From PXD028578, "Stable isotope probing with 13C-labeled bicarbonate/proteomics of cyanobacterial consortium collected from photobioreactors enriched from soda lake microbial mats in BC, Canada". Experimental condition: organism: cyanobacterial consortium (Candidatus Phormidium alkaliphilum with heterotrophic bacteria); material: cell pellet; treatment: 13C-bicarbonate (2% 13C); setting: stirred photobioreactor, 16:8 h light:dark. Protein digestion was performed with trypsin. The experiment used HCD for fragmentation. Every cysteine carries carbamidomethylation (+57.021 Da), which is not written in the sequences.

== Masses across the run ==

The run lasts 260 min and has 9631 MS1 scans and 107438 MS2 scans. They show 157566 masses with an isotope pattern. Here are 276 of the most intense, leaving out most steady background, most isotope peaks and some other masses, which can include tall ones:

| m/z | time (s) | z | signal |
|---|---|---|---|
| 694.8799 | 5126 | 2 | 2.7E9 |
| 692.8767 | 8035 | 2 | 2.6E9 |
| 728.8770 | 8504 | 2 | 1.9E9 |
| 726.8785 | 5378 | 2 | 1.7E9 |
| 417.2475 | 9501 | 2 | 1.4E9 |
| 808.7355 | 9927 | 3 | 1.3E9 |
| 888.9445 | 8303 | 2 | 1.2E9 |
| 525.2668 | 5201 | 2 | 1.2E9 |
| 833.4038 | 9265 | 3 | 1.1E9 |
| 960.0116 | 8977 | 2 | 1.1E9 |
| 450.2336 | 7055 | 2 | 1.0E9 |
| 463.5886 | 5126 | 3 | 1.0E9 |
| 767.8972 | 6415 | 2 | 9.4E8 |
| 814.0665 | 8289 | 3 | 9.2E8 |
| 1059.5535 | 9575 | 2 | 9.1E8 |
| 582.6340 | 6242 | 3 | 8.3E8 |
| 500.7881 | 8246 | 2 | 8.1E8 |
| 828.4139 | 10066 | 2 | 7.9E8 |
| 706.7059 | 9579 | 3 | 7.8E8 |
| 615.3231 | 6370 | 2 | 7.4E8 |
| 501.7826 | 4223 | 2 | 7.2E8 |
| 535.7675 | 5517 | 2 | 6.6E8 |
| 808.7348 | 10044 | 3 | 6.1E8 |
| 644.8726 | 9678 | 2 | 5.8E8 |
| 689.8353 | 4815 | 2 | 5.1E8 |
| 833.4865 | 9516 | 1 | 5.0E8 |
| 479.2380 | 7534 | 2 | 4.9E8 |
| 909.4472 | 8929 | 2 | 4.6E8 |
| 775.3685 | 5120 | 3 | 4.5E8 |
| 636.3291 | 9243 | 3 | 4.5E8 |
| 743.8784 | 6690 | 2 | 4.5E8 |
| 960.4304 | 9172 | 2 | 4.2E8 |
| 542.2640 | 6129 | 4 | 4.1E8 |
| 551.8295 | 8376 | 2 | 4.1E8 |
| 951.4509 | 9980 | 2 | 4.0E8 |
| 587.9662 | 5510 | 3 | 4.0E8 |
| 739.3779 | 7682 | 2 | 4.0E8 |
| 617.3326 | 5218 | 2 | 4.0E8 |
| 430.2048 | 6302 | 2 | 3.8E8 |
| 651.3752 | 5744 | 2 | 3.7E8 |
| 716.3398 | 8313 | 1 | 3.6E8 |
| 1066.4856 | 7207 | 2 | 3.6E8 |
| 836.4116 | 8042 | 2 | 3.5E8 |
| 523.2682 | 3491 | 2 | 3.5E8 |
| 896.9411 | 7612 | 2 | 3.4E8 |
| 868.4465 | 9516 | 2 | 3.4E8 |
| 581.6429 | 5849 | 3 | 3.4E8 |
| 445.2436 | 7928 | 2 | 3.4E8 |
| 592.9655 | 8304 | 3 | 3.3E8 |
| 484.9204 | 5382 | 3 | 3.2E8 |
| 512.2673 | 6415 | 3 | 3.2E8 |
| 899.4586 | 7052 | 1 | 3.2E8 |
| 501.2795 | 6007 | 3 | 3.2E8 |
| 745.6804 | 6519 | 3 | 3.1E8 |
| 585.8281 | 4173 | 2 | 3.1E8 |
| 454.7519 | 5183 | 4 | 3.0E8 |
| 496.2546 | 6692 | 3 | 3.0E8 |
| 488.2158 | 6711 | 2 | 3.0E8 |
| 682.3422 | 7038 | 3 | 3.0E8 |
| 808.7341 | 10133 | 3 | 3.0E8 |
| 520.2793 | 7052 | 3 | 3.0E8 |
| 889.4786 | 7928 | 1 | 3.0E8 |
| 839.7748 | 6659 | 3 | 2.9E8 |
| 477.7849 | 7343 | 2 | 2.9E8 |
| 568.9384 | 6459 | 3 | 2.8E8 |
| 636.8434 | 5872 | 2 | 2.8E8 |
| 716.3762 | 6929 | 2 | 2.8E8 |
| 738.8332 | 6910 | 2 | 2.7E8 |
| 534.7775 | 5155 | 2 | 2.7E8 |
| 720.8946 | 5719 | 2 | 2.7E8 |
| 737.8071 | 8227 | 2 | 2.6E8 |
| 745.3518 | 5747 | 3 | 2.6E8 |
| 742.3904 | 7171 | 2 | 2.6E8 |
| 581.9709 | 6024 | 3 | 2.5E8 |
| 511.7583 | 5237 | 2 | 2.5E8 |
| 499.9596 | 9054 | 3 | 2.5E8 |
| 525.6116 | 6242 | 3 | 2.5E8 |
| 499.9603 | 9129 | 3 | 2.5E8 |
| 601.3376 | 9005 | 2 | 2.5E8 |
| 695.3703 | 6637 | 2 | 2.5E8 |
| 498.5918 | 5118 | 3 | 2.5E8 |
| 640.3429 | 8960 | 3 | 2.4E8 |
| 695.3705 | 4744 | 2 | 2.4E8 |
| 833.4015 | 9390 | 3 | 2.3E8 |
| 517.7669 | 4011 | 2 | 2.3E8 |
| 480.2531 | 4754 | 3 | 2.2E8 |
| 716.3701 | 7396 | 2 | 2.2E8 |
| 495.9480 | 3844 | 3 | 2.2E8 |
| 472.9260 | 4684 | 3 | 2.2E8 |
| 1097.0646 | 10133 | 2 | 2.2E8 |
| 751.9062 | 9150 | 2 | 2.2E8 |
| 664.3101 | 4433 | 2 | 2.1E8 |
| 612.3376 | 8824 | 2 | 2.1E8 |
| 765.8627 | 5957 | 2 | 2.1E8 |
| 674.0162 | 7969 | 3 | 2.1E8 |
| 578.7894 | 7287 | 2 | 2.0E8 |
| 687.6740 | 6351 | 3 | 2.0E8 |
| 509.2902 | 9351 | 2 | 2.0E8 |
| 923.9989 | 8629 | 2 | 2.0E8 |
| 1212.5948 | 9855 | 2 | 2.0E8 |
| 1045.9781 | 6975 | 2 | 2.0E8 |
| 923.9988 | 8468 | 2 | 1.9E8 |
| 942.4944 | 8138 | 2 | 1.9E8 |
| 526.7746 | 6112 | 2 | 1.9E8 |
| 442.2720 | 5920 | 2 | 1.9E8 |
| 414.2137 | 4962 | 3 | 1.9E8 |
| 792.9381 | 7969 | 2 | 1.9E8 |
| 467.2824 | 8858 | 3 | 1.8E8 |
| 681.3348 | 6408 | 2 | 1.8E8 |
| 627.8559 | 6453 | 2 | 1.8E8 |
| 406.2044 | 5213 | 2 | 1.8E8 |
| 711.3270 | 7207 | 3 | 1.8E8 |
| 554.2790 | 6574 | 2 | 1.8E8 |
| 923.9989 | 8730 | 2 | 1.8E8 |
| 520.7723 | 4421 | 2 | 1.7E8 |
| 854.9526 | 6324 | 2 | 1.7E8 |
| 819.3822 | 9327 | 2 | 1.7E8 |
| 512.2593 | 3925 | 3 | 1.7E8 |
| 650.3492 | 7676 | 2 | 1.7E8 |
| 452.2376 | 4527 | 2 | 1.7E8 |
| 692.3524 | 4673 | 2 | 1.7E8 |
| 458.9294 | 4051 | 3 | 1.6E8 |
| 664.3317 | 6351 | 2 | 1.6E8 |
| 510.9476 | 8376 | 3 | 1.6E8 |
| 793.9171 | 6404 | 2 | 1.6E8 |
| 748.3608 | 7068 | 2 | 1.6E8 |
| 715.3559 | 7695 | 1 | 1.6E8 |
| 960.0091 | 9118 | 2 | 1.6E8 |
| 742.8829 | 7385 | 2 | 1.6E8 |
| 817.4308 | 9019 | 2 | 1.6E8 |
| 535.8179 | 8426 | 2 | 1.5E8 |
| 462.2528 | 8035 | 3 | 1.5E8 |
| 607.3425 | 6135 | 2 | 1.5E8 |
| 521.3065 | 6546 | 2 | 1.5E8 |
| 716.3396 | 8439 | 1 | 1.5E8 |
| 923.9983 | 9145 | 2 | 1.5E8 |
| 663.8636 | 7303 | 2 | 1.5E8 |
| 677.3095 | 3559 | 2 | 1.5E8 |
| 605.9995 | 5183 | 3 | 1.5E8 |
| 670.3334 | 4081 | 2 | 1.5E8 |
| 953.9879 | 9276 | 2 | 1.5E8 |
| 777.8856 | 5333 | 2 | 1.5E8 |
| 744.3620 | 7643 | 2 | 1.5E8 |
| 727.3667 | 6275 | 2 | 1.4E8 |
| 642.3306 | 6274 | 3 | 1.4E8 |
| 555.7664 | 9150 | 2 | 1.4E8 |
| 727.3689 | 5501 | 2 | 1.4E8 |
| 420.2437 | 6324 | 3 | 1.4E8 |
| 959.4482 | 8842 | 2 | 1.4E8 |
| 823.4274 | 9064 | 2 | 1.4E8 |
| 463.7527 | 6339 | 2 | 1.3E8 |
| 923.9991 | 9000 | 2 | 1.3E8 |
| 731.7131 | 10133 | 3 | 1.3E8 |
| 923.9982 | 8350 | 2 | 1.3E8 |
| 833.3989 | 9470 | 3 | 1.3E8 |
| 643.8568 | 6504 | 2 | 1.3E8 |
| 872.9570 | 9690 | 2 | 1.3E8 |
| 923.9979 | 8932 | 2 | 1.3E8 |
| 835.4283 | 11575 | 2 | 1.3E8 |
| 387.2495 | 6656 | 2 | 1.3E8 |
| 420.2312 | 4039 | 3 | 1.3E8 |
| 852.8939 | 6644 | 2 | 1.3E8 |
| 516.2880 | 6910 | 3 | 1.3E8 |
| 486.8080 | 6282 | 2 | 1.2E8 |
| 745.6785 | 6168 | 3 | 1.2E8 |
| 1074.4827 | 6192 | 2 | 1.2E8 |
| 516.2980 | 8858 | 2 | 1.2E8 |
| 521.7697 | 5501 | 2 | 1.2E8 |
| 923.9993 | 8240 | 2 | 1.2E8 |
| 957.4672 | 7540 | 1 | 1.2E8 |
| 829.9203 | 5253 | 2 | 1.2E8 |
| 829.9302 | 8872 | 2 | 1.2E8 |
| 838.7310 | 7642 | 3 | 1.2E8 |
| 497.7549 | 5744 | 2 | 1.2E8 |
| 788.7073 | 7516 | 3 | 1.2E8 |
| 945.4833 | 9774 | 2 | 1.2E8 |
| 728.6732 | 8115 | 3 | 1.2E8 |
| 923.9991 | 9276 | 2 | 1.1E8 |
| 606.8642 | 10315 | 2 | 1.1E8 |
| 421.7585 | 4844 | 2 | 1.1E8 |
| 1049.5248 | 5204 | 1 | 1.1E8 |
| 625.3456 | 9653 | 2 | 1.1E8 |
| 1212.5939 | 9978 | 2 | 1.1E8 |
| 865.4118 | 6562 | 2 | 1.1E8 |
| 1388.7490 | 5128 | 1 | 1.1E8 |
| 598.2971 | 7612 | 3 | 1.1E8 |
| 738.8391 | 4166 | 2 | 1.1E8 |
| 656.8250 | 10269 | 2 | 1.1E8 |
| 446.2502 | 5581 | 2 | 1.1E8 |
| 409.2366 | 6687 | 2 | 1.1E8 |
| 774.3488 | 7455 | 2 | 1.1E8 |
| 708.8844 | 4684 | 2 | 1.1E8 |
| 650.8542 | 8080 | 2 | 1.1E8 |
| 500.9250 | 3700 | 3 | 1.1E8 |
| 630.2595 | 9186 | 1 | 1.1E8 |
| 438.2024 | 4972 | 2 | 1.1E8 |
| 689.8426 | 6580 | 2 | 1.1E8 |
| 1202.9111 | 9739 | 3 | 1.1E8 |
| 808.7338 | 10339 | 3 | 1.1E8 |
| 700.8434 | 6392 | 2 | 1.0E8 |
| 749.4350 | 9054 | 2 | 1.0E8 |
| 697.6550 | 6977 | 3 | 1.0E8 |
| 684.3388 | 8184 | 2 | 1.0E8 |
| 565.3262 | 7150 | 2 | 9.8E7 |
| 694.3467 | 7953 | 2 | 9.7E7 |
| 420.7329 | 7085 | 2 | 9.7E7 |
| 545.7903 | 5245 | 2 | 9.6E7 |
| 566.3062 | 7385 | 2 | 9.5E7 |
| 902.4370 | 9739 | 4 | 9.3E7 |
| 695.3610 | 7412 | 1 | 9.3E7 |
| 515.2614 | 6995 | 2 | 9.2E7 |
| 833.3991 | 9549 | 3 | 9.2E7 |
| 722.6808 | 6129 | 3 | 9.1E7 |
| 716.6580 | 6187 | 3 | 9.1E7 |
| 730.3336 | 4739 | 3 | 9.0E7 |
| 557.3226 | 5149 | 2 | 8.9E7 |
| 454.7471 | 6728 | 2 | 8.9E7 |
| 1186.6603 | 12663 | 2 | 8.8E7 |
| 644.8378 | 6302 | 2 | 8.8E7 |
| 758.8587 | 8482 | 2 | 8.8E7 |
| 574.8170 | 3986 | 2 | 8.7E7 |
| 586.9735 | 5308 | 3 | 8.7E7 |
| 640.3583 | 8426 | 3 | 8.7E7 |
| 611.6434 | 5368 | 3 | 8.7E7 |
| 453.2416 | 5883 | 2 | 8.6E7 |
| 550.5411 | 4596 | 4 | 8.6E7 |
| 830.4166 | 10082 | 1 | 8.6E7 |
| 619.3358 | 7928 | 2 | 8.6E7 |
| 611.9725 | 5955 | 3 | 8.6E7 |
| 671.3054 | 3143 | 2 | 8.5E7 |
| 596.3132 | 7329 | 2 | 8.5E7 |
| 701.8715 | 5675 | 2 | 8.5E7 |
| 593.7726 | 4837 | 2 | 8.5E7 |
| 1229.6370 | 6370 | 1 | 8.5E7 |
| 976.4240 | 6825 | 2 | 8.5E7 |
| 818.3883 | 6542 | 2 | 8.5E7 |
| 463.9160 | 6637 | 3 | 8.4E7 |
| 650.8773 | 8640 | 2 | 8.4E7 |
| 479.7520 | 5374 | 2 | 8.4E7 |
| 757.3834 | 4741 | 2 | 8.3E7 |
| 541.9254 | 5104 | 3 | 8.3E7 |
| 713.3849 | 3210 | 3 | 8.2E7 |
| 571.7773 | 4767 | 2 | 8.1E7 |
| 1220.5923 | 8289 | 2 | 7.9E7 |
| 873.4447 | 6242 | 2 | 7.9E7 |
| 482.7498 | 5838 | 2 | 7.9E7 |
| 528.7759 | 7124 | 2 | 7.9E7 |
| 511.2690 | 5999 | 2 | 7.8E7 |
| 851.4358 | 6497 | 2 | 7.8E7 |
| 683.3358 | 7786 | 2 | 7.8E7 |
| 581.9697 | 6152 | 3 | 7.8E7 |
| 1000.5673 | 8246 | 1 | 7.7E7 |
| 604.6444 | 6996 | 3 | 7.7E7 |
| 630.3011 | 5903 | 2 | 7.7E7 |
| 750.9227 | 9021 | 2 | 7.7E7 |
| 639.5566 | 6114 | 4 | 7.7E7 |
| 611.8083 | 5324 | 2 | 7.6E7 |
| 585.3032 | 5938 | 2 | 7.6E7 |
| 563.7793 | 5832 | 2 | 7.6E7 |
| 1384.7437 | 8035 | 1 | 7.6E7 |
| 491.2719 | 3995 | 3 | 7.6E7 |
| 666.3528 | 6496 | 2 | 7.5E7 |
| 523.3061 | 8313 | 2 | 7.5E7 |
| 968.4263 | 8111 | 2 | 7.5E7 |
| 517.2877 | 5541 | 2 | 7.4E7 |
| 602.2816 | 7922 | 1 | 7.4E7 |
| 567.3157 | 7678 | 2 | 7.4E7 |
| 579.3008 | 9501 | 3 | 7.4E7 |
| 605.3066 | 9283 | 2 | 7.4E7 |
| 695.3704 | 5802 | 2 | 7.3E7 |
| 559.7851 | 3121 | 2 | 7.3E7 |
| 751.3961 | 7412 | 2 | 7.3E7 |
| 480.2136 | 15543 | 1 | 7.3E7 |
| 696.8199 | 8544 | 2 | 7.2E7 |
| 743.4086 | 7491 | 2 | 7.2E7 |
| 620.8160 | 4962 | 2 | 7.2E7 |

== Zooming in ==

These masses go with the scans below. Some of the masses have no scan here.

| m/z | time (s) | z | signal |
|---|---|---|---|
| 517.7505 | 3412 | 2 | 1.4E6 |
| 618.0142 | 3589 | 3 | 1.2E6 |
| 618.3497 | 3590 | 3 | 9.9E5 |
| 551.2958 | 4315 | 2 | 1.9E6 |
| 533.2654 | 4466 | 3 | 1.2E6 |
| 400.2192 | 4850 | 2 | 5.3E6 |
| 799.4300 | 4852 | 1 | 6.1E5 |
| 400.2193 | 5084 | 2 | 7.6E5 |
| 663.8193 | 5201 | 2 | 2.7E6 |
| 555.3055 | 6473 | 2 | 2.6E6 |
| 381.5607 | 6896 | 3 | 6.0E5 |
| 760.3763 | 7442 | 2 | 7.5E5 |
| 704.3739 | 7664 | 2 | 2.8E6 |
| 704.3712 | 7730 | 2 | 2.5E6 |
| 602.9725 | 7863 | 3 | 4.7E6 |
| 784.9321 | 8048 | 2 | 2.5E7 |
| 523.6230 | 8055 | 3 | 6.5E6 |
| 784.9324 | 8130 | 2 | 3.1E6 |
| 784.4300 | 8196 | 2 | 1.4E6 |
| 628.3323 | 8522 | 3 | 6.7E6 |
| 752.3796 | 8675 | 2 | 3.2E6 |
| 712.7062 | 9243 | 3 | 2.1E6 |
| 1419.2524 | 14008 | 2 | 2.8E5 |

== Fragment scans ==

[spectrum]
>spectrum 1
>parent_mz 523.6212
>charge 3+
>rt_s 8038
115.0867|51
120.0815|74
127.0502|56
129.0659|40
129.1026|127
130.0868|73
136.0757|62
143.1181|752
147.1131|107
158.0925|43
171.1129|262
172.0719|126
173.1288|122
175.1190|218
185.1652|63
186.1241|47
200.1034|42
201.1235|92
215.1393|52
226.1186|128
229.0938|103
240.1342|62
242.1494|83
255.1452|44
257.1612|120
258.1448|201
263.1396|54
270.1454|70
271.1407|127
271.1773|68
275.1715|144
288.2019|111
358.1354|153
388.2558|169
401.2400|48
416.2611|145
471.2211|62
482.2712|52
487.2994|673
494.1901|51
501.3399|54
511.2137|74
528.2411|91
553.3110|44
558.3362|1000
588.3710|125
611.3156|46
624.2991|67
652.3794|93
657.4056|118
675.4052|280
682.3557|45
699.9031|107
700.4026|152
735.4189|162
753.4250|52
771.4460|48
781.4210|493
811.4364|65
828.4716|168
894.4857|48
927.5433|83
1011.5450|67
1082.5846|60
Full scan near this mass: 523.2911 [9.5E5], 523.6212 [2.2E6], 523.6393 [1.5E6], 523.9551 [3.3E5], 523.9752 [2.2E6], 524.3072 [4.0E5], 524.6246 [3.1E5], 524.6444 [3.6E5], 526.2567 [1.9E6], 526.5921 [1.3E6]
Candidate: QVGQDIQPLTLAER at M+1
Estimated probability: 55%
Other possibilities: QLEQTPDKAVALQK (confidence 10%)
The fragments do not clearly separate these candidates.
Peak labels (best match): 175.1190 is y1, 927.5433 is y8, 528.2411 is b5, 158.0925 is y1-NH3, 511.2137 is b5-NH3, 624.2991 is b6-NH3, 257.1612 is a3

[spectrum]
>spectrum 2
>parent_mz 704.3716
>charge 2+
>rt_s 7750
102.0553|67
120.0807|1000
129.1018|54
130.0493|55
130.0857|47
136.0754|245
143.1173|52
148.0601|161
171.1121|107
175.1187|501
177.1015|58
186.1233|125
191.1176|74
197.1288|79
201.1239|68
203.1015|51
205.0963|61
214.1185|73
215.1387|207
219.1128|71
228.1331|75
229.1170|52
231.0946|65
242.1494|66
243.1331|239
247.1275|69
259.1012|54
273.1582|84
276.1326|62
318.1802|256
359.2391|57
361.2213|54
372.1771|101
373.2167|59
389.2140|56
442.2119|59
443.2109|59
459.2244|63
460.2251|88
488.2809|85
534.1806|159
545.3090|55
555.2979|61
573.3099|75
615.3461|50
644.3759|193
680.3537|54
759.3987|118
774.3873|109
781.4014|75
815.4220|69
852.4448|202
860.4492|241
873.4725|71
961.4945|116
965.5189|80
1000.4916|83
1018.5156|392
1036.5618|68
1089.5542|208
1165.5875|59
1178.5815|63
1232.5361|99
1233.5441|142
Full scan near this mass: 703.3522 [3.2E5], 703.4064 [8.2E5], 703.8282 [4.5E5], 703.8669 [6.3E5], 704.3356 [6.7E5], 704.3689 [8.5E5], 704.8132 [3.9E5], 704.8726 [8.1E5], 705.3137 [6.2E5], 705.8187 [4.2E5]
Candidate: LEEALATYAQ(+0.98)AVK
Estimated probability: 90%
Peak labels: 680.3537 is y6, 781.4014 is y7, 852.4448 is y8, 965.5189 is y9, 1036.5618 is y10, 1165.5875 is y11, 243.1331 is b2, 372.1771 is b3, 443.2109 is b4, 129.1018 is y1-H2O, 130.0857 is y1-NH3, 215.1387 is a2, 102.0553 is imm E, 136.0754 is imm Y

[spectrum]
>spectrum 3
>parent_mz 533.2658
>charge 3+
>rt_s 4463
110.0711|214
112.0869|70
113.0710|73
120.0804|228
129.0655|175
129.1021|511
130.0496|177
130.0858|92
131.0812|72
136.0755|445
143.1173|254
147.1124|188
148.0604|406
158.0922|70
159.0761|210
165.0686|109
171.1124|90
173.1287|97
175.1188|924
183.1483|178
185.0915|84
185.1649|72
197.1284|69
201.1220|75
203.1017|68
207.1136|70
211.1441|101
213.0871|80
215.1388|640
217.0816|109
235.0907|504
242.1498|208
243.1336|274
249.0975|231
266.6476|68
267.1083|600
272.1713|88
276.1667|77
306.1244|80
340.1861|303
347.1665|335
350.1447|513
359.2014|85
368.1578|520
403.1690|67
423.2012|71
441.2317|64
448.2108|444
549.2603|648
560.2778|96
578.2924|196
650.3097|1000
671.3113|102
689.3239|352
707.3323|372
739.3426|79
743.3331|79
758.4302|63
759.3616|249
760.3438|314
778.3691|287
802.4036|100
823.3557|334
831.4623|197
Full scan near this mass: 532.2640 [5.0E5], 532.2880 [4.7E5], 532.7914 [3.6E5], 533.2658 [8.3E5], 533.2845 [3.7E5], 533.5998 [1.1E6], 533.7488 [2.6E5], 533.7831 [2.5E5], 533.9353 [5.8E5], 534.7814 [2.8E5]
Candidate: EHTPIELQTTTGDR
Estimated probability: 99%
Peak labels: 175.1188 is y1, 347.1665 is y3, 448.2108 is y4, 549.2603 is y5, 650.3097 is y6, 778.3691 is y7, 267.1083 is b2, 368.1578 is b3, 578.2924 is b5, 707.3323 is b6, 158.0922 is y1-NH3, 249.0975 is b2-H2O, 350.1447 is b3-H2O, 560.2778 is b5-H2O, 689.3239 is b6-H2O, 802.4036 is b7-H2O, 131.0812 is internal-TG-CO, 159.0761 is internal-TG, 183.1483 is internal-PI-CO, 185.0915 is internal-TT-H2O, 203.1017 is internal-TT, 211.1441 is internal-PI, 215.1388 is internal-IE-CO, 242.1498 is internal-LQ, 243.1336 is internal-IE, 340.1861 is internal-PIE, 441.2317 is internal-TPIE, 110.0711 is imm H, 112.0869 is imm R-NH3

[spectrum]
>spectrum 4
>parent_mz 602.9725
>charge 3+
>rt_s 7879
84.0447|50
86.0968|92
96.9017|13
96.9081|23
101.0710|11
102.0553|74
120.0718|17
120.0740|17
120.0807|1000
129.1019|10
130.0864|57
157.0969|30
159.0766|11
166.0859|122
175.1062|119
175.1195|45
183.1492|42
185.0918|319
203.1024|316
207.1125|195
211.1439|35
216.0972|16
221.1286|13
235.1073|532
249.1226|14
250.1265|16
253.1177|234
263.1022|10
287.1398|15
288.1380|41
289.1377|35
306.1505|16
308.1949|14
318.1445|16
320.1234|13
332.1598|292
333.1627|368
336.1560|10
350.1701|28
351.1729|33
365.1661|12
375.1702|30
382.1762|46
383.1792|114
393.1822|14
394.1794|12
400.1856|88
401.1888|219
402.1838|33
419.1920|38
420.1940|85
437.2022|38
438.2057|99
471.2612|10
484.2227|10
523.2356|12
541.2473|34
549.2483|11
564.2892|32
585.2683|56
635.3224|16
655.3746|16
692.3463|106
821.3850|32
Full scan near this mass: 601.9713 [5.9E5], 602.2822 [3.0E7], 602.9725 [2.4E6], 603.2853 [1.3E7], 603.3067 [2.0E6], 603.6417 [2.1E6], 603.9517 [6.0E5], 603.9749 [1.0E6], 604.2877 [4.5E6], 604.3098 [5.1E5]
Candidate: LPPLYATTEEGANFQR
Estimated probability: 99%
Peak labels: 175.1195 is y1, 564.2892 is y4, 635.3224 is y5, 692.3463 is y6, 821.3850 is y7, 211.1439 is b2, 308.1949 is b3, 655.3746 is b6, 183.1492 is a2, 318.1445 is internal-YAT-H2O, 336.1560 is internal-YAT, 437.2022 is internal-YATT, 471.2612 is internal-PPLY, 84.0447 is imm E-H2O, 86.0968 is imm L/I, 101.0710 is imm Q, 102.0553 is imm E, 120.0807 is imm F

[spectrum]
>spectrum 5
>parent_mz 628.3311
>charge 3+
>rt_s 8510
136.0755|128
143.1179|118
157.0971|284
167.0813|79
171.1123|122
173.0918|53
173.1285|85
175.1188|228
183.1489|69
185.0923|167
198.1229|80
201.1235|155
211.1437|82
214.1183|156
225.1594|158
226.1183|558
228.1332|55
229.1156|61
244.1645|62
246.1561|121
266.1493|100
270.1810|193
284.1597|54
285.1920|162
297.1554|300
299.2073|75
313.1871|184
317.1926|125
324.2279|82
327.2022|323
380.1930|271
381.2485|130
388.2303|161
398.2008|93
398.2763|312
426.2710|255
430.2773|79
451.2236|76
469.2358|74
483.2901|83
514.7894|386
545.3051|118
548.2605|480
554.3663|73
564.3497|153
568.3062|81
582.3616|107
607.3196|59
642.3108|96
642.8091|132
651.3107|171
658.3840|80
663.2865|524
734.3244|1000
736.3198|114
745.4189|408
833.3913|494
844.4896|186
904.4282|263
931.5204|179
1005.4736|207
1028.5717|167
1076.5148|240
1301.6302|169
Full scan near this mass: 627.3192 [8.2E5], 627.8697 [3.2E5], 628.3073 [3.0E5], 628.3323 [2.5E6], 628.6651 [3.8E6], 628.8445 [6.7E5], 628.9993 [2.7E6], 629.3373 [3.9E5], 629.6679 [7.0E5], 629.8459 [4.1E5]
Candidate: GVLGVGVPQATAVADCAAAR
Estimated probability: 99%
Peak labels: 175.1188 is y1, 246.1561 is y2, 317.1926 is y3, 388.2303 is y4, 548.2605 is y5, 663.2865 is y6, 734.3244 is y7, 833.3913 is y8, 904.4282 is y9, 1005.4736 is y10, 1076.5148 is y11, 1301.6302 is y13, 651.3107 is y13²⁺, 157.0971 is b2, 270.1810 is b3, 327.2022 is b4, 426.2710 is b5, 483.2901 is b6, 582.3616 is b7, 642.3108 is y13-H2O²⁺, 642.8091 is y13-NH3²⁺, 564.3497 is b7-H2O, 299.2073 is a4, 398.2763 is a5, 554.3663 is a7, 143.1179 is internal-LG-CO, 171.1123 is internal-LG, 173.0918 is internal-AT, 198.1229 is internal-PQ-CO, 214.1183 is internal-GVG, 226.1183 is internal-PQ, 297.1554 is internal-PQA, 313.1871 is internal-GVGV, 398.2008 is internal-PQAT, 568.3062 is internal-PQATAV

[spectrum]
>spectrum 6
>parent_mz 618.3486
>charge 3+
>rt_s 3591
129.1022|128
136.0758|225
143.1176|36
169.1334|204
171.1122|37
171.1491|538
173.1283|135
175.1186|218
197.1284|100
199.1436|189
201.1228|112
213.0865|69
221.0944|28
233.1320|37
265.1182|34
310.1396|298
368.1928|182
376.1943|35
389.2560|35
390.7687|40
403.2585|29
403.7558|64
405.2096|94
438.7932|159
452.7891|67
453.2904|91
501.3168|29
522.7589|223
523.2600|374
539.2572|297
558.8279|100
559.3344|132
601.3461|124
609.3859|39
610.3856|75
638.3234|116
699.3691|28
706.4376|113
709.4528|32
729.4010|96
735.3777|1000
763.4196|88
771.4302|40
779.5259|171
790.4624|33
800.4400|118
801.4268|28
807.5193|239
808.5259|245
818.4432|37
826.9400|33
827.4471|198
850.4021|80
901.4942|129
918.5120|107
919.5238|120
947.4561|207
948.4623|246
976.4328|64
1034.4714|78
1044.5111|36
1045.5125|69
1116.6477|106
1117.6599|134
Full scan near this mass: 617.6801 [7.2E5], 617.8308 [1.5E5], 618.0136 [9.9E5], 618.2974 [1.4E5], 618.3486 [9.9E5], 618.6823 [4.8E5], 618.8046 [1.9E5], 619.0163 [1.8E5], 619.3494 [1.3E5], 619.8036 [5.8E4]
Candidate: VVQKRPVPPDPVYNSR at M+2
Estimated probability: 99%
Peak labels: 175.1186 is y1, 376.1943 is y3, 539.2572 is y4, 638.3234 is y5, 735.3777 is y6, 368.1928 is y6²⁺, 850.4021 is y7, 947.4561 is y8, 1044.5111 is y9, 522.7589 is y9²⁺, 826.9400 is y14²⁺, 199.1436 is b2, 807.5193 is b7, 452.7891 is b8²⁺, 501.3168 is b9²⁺, 1116.6477 is b10, 558.8279 is b10²⁺, 171.1491 is a2, 779.5259 is a7, 169.1334 is internal-PV-CO, 197.1284 is internal-PV, 213.0865 is internal-PD, 310.1396 is internal-PPD, 136.0758 is imm Y, 453.2904 is b8²⁺ isotope, 523.2600 is y9²⁺ isotope, 559.3344 is b10²⁺ isotope, 808.5259 is b7 isotope, 827.4471 is y14²⁺ isotope, 948.4623 is y8 isotope, 1045.5125 is y9 isotope, 1117.6599 is b10 isotope

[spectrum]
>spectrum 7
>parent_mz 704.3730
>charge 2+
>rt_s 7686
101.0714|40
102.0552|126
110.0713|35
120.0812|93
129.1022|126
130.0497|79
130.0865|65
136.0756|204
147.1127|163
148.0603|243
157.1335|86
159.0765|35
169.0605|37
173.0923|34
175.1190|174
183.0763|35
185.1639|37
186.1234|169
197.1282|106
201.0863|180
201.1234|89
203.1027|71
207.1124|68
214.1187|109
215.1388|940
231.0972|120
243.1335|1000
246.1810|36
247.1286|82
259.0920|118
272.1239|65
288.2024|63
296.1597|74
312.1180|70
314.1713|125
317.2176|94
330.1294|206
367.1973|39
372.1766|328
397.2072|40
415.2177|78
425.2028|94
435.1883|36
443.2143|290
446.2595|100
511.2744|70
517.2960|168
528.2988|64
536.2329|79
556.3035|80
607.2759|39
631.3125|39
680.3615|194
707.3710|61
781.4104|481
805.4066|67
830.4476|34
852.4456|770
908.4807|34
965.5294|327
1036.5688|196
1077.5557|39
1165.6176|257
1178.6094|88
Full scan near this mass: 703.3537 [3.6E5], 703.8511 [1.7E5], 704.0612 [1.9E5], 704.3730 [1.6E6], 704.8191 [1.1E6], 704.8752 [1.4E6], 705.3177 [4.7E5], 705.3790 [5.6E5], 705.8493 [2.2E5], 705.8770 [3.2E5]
The same precursor as scan 2. The peaks in common include scan 2's b2, b3, b4, y6, y7, y8, y9 and y10.
Candidate: LEEALATYAQ(+0.98)AVK
Estimated probability: 99%
Peak labels: 147.1127 is y1, 246.1810 is y2, 317.2176 is y3, 446.2595 is y4, 517.2960 is y5, 680.3615 is y6, 781.4104 is y7, 852.4456 is y8, 965.5294 is y9, 1036.5688 is y10, 1165.6176 is y11, 243.1335 is b2, 372.1766 is b3, 443.2143 is b4, 556.3035 is b5, 129.1022 is y1-H2O, 130.0865 is y1-NH3, 425.2028 is b4-H2O, 215.1388 is a2, 415.2177 is a4, 528.2988 is a5, 173.0923 is internal-AT, 183.0763 is internal-EA-H2O, 201.0863 is internal-EA, 231.0972 is internal-EE-CO, 259.0920 is internal-EE, 272.1239 is internal-AQ(+0.98)A, 296.1597 is internal-EAL-H2O, 312.1180 is internal-EEA-H2O, 314.1713 is internal-EAL, 330.1294 is internal-EEA, 435.1883 is internal-YAQ(+0.98)A, 102.0552 is imm E, 136.0756 is imm Y

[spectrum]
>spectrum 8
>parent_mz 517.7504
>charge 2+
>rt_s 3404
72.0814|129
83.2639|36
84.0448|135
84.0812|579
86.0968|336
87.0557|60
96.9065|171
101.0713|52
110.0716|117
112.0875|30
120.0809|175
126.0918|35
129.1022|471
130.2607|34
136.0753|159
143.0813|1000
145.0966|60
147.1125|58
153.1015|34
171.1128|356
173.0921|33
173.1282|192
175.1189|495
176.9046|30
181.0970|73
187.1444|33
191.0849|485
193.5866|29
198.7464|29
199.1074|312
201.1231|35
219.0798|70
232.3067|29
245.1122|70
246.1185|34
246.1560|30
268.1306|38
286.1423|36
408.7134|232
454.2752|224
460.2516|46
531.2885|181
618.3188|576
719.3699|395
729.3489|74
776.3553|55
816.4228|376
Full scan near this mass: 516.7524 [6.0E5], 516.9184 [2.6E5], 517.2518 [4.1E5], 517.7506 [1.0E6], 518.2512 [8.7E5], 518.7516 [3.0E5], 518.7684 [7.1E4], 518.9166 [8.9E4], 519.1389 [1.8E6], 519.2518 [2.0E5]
Candidate: SMPTSAAVDR
Estimated probability: 99%
Peak labels: 175.1189 is y1, 460.2516 is y4, 531.2885 is y5, 618.3188 is y6, 719.3699 is y7, 816.4228 is y8, 408.7134 is y8²⁺, 219.0798 is b2, 191.0849 is a2, 268.1306 is internal-PTS-H2O, 286.1423 is internal-PTS, 72.0814 is imm V, 112.0875 is imm R-NH3

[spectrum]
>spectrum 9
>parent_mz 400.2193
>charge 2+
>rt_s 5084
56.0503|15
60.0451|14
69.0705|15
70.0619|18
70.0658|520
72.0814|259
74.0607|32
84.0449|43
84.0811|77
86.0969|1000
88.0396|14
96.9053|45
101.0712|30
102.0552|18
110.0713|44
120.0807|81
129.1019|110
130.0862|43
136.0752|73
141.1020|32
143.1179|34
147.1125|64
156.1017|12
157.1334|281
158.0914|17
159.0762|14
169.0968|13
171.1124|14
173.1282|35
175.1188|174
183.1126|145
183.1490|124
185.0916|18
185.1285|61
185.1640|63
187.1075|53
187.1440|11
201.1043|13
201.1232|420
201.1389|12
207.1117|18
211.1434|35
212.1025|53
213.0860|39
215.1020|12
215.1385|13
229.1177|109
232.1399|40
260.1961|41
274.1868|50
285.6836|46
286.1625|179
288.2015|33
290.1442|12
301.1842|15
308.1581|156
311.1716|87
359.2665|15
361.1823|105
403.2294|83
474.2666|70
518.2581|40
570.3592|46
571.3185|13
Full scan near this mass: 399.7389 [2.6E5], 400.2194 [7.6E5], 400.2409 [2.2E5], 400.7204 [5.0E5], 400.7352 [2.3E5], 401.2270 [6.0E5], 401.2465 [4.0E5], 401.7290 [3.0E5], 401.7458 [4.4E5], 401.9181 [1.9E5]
Candidate: ALPDLDR
Estimated probability: 95%
Peak labels: 175.1188 is y1, 290.1442 is y2, 403.2294 is y3, 518.2581 is y4, 308.1581 is y5²⁺, 185.1285 is b2, 158.0914 is y1-NH3, 157.1334 is a2, 183.1490 is internal-LP-CO, 185.0916 is internal-PD-CO, 201.1232 is internal-DL-CO, 211.1434 is internal-LP, 213.0860 is internal-PD, 229.1177 is internal-DL, 70.0658 is imm P, 86.0969 is imm L/I, 88.0396 is imm D

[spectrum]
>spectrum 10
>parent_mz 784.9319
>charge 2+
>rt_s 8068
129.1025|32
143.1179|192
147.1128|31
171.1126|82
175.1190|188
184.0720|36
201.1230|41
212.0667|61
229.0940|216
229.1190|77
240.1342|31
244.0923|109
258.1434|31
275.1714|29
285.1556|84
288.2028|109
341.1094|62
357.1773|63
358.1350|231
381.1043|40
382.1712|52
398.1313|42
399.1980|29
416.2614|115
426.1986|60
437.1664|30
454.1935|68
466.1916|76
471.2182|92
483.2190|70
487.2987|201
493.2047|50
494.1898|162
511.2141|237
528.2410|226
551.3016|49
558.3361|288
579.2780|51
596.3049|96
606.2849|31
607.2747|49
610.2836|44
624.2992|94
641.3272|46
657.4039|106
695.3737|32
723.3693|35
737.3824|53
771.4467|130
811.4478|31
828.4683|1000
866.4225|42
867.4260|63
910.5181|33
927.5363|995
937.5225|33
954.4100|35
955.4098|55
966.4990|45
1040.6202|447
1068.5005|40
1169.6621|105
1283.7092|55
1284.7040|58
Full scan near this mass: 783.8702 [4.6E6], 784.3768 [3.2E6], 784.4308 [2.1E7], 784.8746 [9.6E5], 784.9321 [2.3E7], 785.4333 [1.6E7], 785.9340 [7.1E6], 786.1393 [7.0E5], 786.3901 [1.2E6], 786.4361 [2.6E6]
Candidate: unassigned

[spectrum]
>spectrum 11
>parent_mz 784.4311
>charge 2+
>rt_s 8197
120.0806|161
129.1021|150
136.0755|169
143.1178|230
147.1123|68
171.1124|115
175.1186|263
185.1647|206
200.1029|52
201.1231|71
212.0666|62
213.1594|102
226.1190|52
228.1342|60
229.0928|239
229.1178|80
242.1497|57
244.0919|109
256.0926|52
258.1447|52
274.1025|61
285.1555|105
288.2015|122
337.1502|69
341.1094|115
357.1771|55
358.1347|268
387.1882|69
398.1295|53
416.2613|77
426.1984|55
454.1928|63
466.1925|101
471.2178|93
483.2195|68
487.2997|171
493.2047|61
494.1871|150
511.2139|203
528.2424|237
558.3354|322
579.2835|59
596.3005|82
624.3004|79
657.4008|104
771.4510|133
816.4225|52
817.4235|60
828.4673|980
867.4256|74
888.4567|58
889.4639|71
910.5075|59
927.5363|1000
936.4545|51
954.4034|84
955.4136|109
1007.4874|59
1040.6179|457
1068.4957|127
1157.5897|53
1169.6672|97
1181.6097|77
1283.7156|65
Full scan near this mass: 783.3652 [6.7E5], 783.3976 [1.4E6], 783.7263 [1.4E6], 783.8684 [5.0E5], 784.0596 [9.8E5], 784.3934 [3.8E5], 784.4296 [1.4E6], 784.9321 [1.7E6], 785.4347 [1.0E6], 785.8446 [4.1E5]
Candidate: QVGQDIQPLTLAER
Estimated probability: 40%
Peak labels: 175.1186 is y1, 927.5363 is y8, 1040.6179 is y9, 1283.7156 is y11, 228.1342 is b2, 285.1555 is b3, 528.2424 is b5, 910.5075 is y8-NH3, 511.2139 is b5-NH3, 624.3004 is b6-NH3, 357.1771 is internal-QDI

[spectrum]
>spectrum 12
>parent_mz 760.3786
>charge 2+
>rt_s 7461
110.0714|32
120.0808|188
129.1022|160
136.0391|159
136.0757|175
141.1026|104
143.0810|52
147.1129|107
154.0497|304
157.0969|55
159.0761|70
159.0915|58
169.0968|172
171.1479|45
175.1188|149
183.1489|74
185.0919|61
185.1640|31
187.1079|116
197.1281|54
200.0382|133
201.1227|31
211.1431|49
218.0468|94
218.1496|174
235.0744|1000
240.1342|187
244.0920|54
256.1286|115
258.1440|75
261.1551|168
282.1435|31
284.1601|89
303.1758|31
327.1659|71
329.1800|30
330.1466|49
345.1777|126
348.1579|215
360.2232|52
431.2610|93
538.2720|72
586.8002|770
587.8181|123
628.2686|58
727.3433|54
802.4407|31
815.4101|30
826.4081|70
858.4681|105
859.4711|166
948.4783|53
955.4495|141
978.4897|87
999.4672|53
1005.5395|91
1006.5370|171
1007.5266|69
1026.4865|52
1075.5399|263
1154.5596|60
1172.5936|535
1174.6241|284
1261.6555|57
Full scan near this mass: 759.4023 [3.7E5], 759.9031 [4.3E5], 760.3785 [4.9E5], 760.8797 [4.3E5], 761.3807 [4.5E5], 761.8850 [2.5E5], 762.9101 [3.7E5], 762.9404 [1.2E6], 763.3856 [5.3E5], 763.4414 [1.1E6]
Candidate: SM(+15.99)LPPGNFDVVEAK
Estimated probability: 90%
Peak labels: 147.1129 is y1, 218.1496 is y2, 978.4897 is y9, 1075.5399 is y10, 538.2720 is y10²⁺, 1172.5936 is y11, 586.8002 is y11²⁺, 235.0744 is b2, 348.1579 is b3, 129.1022 is y1-H2O, 201.1227 is y2-NH3, 329.1800 is y3-H2O, 284.1601 is b3-CH4SO, 330.1466 is b3-H2O, 183.1489 is internal-LP-CO, 211.1431 is internal-LP, 628.2686 is internal-PPGNFD, 120.0808 is imm F

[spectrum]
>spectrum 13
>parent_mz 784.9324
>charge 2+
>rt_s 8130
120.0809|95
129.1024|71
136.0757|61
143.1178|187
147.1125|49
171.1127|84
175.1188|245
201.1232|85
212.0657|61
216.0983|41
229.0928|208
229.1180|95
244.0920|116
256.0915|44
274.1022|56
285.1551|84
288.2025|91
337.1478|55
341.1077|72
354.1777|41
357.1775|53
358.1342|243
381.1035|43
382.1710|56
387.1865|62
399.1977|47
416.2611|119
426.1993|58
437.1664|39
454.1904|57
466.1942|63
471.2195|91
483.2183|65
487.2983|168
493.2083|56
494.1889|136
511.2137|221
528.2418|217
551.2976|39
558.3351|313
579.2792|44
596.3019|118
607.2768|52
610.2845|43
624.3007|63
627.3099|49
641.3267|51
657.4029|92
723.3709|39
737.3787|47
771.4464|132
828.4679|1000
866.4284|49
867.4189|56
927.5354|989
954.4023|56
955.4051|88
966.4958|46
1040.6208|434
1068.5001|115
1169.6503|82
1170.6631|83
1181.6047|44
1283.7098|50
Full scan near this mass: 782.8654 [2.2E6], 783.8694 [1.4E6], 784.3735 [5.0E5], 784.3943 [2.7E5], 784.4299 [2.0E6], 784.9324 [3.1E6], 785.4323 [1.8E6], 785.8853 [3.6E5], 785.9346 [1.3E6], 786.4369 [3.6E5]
Candidate: QVGQDIQPLTLAER at M+1
Estimated probability: 35%
Peak labels: 175.1188 is y1, 927.5354 is y8, 1040.6208 is y9, 1283.7098 is y11, 285.1551 is b3, 528.2418 is b5, 641.3267 is b6, 866.4284 is b8, 511.2137 is b5-NH3, 624.3007 is b6-NH3, 357.1775 is internal-QDI

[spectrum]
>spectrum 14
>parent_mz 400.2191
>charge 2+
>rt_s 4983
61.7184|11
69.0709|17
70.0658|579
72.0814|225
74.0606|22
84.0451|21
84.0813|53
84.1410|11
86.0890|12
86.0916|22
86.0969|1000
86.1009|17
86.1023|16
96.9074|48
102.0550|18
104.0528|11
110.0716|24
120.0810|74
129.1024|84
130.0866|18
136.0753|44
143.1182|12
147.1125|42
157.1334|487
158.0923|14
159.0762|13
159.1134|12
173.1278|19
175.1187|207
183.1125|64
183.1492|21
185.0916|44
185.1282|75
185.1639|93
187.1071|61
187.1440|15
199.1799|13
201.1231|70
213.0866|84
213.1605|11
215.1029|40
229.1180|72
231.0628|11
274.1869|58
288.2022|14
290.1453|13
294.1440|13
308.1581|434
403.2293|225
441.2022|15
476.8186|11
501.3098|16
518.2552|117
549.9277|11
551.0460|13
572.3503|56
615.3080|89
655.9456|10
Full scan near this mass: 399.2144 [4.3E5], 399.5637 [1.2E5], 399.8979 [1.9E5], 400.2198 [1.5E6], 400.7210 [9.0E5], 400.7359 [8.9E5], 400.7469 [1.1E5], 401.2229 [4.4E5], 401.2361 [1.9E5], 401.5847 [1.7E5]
Same precursor as scan 9, but 2 min earlier. Recurring here: that scan's b2, y1, y2, y3, y4 and y5²⁺.
Candidate: ALPDLDR
Estimated probability: 98%
Peak labels: 175.1187 is y1, 290.1453 is y2, 403.2293 is y3, 518.2552 is y4, 615.3080 is y5, 308.1581 is y5²⁺, 185.1282 is b2, 158.0923 is y1-NH3, 157.1334 is a2, 185.0916 is internal-PD-CO, 201.1231 is internal-DL-CO, 213.0866 is internal-PD, 229.1180 is internal-DL, 70.0658 is imm P, 86.0969 is imm L/I

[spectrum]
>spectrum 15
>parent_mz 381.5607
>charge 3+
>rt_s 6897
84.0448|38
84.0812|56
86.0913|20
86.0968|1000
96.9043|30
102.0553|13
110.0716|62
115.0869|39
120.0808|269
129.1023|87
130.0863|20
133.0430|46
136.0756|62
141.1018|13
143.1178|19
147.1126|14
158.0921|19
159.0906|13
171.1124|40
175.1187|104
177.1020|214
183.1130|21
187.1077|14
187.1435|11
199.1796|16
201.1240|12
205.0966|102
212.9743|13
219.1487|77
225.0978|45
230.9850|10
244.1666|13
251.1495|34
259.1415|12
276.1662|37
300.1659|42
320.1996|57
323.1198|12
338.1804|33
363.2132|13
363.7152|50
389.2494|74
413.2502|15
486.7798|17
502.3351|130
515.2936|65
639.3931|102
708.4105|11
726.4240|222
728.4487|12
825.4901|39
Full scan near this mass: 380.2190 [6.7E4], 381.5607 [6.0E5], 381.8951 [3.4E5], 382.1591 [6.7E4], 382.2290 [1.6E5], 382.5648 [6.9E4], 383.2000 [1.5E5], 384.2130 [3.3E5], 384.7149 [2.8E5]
Candidate: IGFVSHLLTR
Estimated probability: 99%
Peak labels: 175.1187 is y1, 276.1662 is y2, 389.2494 is y3, 502.3351 is y4, 639.3931 is y5, 320.1996 is y5²⁺, 726.4240 is y6, 363.7152 is y6²⁺, 825.4901 is y7, 413.2502 is y7²⁺, 486.7798 is y8²⁺, 515.2936 is y9²⁺, 171.1124 is b2, 158.0921 is y1-NH3, 259.1415 is y2-NH3, 708.4105 is y6-H2O, 143.1178 is a2, 177.1020 is internal-GF-CO, 187.1077 is internal-VS, 205.0966 is internal-GF, 225.0978 is internal-SH, 251.1495 is internal-HL, 338.1804 is internal-SHL, 86.0968 is imm L/I, 110.0716 is imm H, 120.0808 is imm F

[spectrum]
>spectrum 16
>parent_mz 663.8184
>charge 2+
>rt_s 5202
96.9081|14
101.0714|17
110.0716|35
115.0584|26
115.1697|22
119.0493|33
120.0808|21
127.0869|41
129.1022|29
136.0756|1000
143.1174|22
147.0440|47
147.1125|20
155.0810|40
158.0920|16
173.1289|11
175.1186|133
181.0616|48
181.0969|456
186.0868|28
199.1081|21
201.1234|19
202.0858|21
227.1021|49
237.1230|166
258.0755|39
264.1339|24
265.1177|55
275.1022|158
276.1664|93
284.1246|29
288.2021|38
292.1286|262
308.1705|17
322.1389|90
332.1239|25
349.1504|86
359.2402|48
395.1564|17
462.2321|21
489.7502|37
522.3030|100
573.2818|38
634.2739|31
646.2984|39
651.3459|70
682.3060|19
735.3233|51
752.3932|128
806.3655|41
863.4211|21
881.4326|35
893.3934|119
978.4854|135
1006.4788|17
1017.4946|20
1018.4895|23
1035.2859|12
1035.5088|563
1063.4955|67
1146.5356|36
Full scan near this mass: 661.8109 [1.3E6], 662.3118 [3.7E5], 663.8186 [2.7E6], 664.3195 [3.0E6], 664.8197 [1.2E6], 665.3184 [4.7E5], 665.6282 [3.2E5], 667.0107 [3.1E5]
Candidate: YQGPETEYAIR
Estimated probability: 99%
Peak labels: 175.1186 is y1, 288.2021 is y2, 359.2402 is y3, 522.3030 is y4, 651.3459 is y5, 752.3932 is y6, 881.4326 is y7, 978.4854 is y8, 489.7502 is y8²⁺, 1035.5088 is y9, 292.1286 is b2, 349.1504 is b3, 158.0920 is y1-NH3, 863.4211 is y7-H2O, 1017.4946 is y9-H2O, 1018.4895 is y9-NH3, 1146.5356 is y10-NH3, 573.2818 is y10-H2O²⁺, 275.1022 is b2-NH3, 332.1239 is b3-NH3, 264.1339 is a2, 127.0869 is internal-GP-CO, 155.0810 is internal-GP, 186.0868 is internal-QG, 199.1081 is internal-PE-CO, 227.1021 is internal-PE, 284.1246 is internal-GPE, 101.0714 is imm Q, 136.0756 is imm Y
Apparently also in the isolation window: TYGLSATGDADTR, 2+, precursor 664.31. Ions: 265.1177 is b2, 276.1664 is y2, 322.1389 is b3, 462.2321 is y4, 634.2739 is y6, 735.3233 is y7, 806.3655 is y8, 893.3934 is y9, 1006.4788 is y10, 1063.4955 is y11

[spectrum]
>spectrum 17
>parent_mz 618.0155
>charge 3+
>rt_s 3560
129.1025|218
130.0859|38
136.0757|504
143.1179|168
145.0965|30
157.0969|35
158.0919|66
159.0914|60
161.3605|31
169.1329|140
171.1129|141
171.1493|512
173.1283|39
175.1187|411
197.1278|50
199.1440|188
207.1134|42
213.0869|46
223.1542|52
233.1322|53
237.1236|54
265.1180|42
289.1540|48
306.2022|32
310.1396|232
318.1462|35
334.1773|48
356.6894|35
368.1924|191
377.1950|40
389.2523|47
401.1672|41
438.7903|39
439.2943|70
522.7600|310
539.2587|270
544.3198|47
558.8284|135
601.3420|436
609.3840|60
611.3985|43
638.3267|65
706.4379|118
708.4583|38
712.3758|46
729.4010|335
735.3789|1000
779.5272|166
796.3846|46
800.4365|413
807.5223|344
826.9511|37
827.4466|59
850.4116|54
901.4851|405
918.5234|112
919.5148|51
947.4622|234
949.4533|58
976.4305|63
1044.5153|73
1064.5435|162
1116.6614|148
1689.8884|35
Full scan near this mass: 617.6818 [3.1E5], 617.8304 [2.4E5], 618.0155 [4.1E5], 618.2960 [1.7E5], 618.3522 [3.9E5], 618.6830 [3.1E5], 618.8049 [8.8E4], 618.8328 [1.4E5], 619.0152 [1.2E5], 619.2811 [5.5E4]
Candidate: VVQKRPVPPDPVYNSR at M+1
Estimated probability: 99%
Peak labels: 175.1187 is y1, 539.2587 is y4, 638.3267 is y5, 735.3789 is y6, 368.1924 is y6²⁺, 850.4116 is y7, 947.4622 is y8, 1044.5153 is y9, 522.7600 is y9²⁺, 826.9511 is y14²⁺, 199.1440 is b2, 611.3985 is b5, 306.2022 is b5²⁺, 708.4583 is b6, 807.5223 is b7, 1116.6614 is b10, 558.8284 is b10²⁺, 158.0919 is y1-NH3, 171.1493 is a2, 779.5272 is a7, 169.1329 is internal-PV-CO, 197.1278 is internal-PV, 213.0869 is internal-PD, 310.1396 is internal-PPD, 136.0757 is imm Y, 827.4466 is y14²⁺ isotope

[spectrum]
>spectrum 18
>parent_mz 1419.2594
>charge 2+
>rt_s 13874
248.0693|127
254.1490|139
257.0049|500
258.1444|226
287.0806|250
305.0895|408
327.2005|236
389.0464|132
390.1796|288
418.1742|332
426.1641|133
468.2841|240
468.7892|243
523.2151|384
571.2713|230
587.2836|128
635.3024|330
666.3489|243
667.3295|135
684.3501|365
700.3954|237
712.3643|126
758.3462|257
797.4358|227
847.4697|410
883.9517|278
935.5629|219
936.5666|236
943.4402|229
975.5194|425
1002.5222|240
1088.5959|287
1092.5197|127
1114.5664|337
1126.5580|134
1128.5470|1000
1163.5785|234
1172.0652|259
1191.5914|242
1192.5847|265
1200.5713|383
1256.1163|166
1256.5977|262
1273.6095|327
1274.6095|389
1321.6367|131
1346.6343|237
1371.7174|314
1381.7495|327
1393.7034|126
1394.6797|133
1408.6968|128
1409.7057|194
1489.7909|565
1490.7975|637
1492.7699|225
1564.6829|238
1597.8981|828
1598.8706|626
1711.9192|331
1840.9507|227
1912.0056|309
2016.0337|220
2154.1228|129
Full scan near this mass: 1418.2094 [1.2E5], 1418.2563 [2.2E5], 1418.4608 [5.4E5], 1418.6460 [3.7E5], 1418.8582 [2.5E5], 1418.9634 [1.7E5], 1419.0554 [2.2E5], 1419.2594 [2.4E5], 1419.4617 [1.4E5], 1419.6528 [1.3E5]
Candidate: EDVLNIIEAENPEGIIIQFGGQTPLK
Estimated probability: 90%
Peak labels: 700.3954 is y7, 847.4697 is y8, 975.5194 is y9, 1088.5959 is y10, 1597.8981 is y15, 1711.9192 is y16, 1840.9507 is y17, 1912.0056 is y18, 2154.1228 is y20, 571.2713 is b5, 684.3501 is b6, 797.4358 is b7, 1126.5580 is b10, 666.3489 is b6-H2O, 667.3295 is b6-NH3, 327.2005 is internal-VLN

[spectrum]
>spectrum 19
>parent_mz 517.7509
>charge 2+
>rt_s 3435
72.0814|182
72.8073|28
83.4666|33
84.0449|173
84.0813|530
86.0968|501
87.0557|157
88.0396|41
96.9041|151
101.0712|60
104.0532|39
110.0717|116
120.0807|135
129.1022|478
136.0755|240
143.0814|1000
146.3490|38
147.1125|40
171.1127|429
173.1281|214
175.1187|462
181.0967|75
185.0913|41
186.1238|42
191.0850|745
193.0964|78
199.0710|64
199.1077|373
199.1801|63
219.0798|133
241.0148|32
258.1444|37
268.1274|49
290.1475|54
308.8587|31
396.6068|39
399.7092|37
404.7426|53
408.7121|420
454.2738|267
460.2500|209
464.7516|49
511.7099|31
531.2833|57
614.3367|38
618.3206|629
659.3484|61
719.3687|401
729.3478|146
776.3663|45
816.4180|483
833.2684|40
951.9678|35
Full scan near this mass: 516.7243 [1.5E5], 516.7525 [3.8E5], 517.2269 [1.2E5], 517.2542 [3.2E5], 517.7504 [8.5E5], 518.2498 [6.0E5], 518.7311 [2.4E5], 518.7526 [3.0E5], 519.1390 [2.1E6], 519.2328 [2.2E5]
Same precursor as scan 8. The peaks in common include that scan's b2, y1, y4, y5, y6, y7, y8 and y8²⁺.
Candidate: SMPTSAAVDR
Estimated probability: 99%
Peak labels: 175.1187 is y1, 290.1475 is y2, 460.2500 is y4, 531.2833 is y5, 618.3206 is y6, 719.3687 is y7, 816.4180 is y8, 408.7121 is y8²⁺, 219.0798 is b2, 399.7092 is y8-H2O²⁺, 191.0850 is a2, 72.0814 is imm V, 88.0396 is imm D, 104.0532 is imm M

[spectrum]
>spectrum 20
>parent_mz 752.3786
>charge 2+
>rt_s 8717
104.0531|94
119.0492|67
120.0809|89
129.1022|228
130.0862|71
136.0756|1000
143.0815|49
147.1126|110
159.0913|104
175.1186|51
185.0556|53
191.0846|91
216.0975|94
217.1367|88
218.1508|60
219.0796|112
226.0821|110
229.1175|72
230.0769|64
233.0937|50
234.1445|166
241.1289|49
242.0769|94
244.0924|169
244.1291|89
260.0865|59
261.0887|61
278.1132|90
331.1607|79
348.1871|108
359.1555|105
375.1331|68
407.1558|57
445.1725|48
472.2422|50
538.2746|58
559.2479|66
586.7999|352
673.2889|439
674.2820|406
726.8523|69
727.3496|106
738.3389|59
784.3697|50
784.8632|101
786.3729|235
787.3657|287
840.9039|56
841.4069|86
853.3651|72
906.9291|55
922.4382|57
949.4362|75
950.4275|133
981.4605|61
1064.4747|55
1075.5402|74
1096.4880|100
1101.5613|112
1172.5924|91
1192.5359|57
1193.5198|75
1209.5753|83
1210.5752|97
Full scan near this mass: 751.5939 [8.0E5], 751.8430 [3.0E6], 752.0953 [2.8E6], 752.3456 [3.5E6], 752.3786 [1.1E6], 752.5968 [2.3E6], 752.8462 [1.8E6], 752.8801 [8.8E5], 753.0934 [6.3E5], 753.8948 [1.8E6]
Compared with scan 12, this peptide measures about 16.00 Da lighter. Recurring here: scan 12's y1, y2, y10, y10²⁺, y11 and y11²⁺. Shifted by that mass: that scan's b2 to 219.0796.
Candidate: SMLPPGNFDVVEAK
Estimated probability: 90%
Peak labels: 147.1126 is y1, 218.1508 is y2, 1075.5402 is y10, 538.2746 is y10²⁺, 1172.5924 is y11, 586.7999 is y11²⁺, 219.0796 is b2, 129.1022 is y1-H2O, 130.0862 is y1-NH3, 191.0846 is a2, 104.0531 is imm M, 120.0809 is imm F

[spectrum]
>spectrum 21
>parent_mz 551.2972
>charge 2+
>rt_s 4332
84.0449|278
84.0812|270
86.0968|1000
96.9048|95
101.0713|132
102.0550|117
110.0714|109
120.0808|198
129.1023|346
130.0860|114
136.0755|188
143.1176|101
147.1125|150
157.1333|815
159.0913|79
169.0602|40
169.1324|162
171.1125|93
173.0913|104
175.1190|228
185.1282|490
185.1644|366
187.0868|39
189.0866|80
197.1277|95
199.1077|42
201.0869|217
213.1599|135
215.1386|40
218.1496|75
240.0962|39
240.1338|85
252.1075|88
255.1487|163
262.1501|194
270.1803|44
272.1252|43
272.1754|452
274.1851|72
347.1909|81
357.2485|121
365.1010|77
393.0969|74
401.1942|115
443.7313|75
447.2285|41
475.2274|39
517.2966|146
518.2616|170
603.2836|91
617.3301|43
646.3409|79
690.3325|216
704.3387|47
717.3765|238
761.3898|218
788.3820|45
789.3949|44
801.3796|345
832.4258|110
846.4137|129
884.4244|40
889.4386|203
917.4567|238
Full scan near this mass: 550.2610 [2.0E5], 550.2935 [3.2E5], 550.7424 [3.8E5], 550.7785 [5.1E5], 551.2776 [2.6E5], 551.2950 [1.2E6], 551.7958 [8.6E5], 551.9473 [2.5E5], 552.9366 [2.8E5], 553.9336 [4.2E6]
Candidate: ALAEAEGIEAK
Estimated probability: 90%
Peak labels: 147.1125 is y1, 218.1496 is y2, 347.1909 is y3, 517.2966 is y5, 646.3409 is y6, 717.3765 is y7, 846.4137 is y8, 917.4567 is y9, 185.1282 is b2, 129.1023 is y1-H2O, 130.0860 is y1-NH3, 157.1333 is a2, 272.1252 is internal-AEA, 84.0449 is imm E-H2O, 84.0812 is imm K-NH3, 86.0968 is imm L/I, 102.0550 is imm E

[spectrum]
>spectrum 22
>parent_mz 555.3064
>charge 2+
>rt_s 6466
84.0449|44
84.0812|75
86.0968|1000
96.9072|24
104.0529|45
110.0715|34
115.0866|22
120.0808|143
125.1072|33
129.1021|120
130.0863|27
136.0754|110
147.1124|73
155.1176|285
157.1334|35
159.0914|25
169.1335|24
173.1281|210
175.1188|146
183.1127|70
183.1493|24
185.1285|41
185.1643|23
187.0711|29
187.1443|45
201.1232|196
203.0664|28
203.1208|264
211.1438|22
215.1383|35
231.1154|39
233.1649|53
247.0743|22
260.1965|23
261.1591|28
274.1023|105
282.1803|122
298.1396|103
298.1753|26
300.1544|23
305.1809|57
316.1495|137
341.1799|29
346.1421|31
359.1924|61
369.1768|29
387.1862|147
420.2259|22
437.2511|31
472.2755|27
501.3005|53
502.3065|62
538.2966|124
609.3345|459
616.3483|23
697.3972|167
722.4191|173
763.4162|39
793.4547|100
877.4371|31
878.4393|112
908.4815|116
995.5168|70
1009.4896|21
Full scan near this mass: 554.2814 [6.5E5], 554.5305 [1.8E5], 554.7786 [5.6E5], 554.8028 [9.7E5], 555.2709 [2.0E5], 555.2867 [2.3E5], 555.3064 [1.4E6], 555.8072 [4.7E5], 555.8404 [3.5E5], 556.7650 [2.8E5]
Candidate: LSDAIATYVR at M+1
Estimated probability: 99%
Peak labels: 175.1188 is y1, 437.2511 is y3, 538.2966 is y4, 609.3345 is y5, 722.4191 is y6, 793.4547 is y7, 908.4815 is y8, 995.5168 is y9, 201.1232 is b2, 316.1495 is b3, 387.1862 is b4, 420.2259 is y3-NH3, 183.1127 is b2-H2O, 298.1396 is b3-H2O, 369.1768 is b4-H2O, 173.1281 is a2, 359.1924 is a4, 157.1334 is internal-AI-CO, 185.1285 is internal-AI, 187.0711 is internal-DA, 203.0664 is internal-SD, 274.1023 is internal-SDA, 300.1544 is internal-DAI, 86.0968 is imm L/I, 136.0754 is imm Y

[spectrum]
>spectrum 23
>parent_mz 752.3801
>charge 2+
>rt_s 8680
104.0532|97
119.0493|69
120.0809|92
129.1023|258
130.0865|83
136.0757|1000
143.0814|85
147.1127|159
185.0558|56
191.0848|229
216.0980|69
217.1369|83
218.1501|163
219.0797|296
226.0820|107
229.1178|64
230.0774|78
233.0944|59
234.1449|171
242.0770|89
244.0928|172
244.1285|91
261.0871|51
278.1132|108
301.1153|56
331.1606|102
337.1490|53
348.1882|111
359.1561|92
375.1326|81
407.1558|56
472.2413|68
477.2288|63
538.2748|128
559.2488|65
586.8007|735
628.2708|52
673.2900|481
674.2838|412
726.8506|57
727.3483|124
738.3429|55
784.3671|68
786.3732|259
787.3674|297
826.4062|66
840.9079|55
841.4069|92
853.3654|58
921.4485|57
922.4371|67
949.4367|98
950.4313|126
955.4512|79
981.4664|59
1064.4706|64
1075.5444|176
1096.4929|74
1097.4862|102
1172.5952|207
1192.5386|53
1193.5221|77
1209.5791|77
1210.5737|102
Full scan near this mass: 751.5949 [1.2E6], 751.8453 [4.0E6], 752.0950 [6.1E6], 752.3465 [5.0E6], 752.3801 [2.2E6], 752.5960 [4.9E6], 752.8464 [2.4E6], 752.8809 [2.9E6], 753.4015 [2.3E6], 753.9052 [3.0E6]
The same precursor as scan 20. The peaks in common include scan 20's b2, y1, y2, y10, y10²⁺, y11 and y11²⁺.
Candidate: SMLPPGNFDVVEAK
Estimated probability: 90%
Peak labels: 147.1127 is y1, 218.1501 is y2, 1075.5444 is y10, 538.2748 is y10²⁺, 1172.5952 is y11, 586.8007 is y11²⁺, 219.0797 is b2, 129.1023 is y1-H2O, 130.0865 is y1-NH3, 191.0848 is a2, 628.2708 is internal-PPGNFD, 104.0532 is imm M, 120.0809 is imm F

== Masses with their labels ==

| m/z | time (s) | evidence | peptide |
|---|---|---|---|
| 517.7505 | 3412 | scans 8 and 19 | SMPTSAAVDR |
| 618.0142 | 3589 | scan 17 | VVQKRPVPPDPVYNSR at M+1 |
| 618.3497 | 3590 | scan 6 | VVQKRPVPPDPVYNSR at M+2 |
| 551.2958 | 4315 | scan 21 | ALAEAEGIEAK |
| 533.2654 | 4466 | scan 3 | EHTPIELQTTTGDR |
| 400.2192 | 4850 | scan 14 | ALPDLDR |
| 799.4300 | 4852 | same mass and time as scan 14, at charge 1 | ALPDLDR |
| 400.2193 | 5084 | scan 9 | ALPDLDR |
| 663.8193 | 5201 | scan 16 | YQGPETEYAIR |
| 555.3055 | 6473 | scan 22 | LSDAIATYVR at M+1 |
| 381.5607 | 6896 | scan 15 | IGFVSHLLTR |
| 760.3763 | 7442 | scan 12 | SM(+15.99)LPPGNFDVVEAK |
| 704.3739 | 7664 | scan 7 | LEEALATYAQ(+0.98)AVK |
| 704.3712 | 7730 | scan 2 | LEEALATYAQ(+0.98)AVK |
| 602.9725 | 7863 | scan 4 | LPPLYATTEEGANFQR |
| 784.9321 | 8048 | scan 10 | not assigned |
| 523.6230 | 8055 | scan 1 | QVGQDIQPLTLAER at M+1 (uncertain) |
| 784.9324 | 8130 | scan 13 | QVGQDIQPLTLAER at M+1 (only a guess) |
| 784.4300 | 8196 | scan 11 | QVGQDIQPLTLAER (only a guess) |
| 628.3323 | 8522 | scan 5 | GVLGVGVPQATAVADCAAAR |
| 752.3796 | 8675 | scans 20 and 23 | SMLPPGNFDVVEAK |
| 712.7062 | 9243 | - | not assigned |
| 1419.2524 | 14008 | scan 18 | EDVLNIIEAENPEGIIIQFGGQTPLK |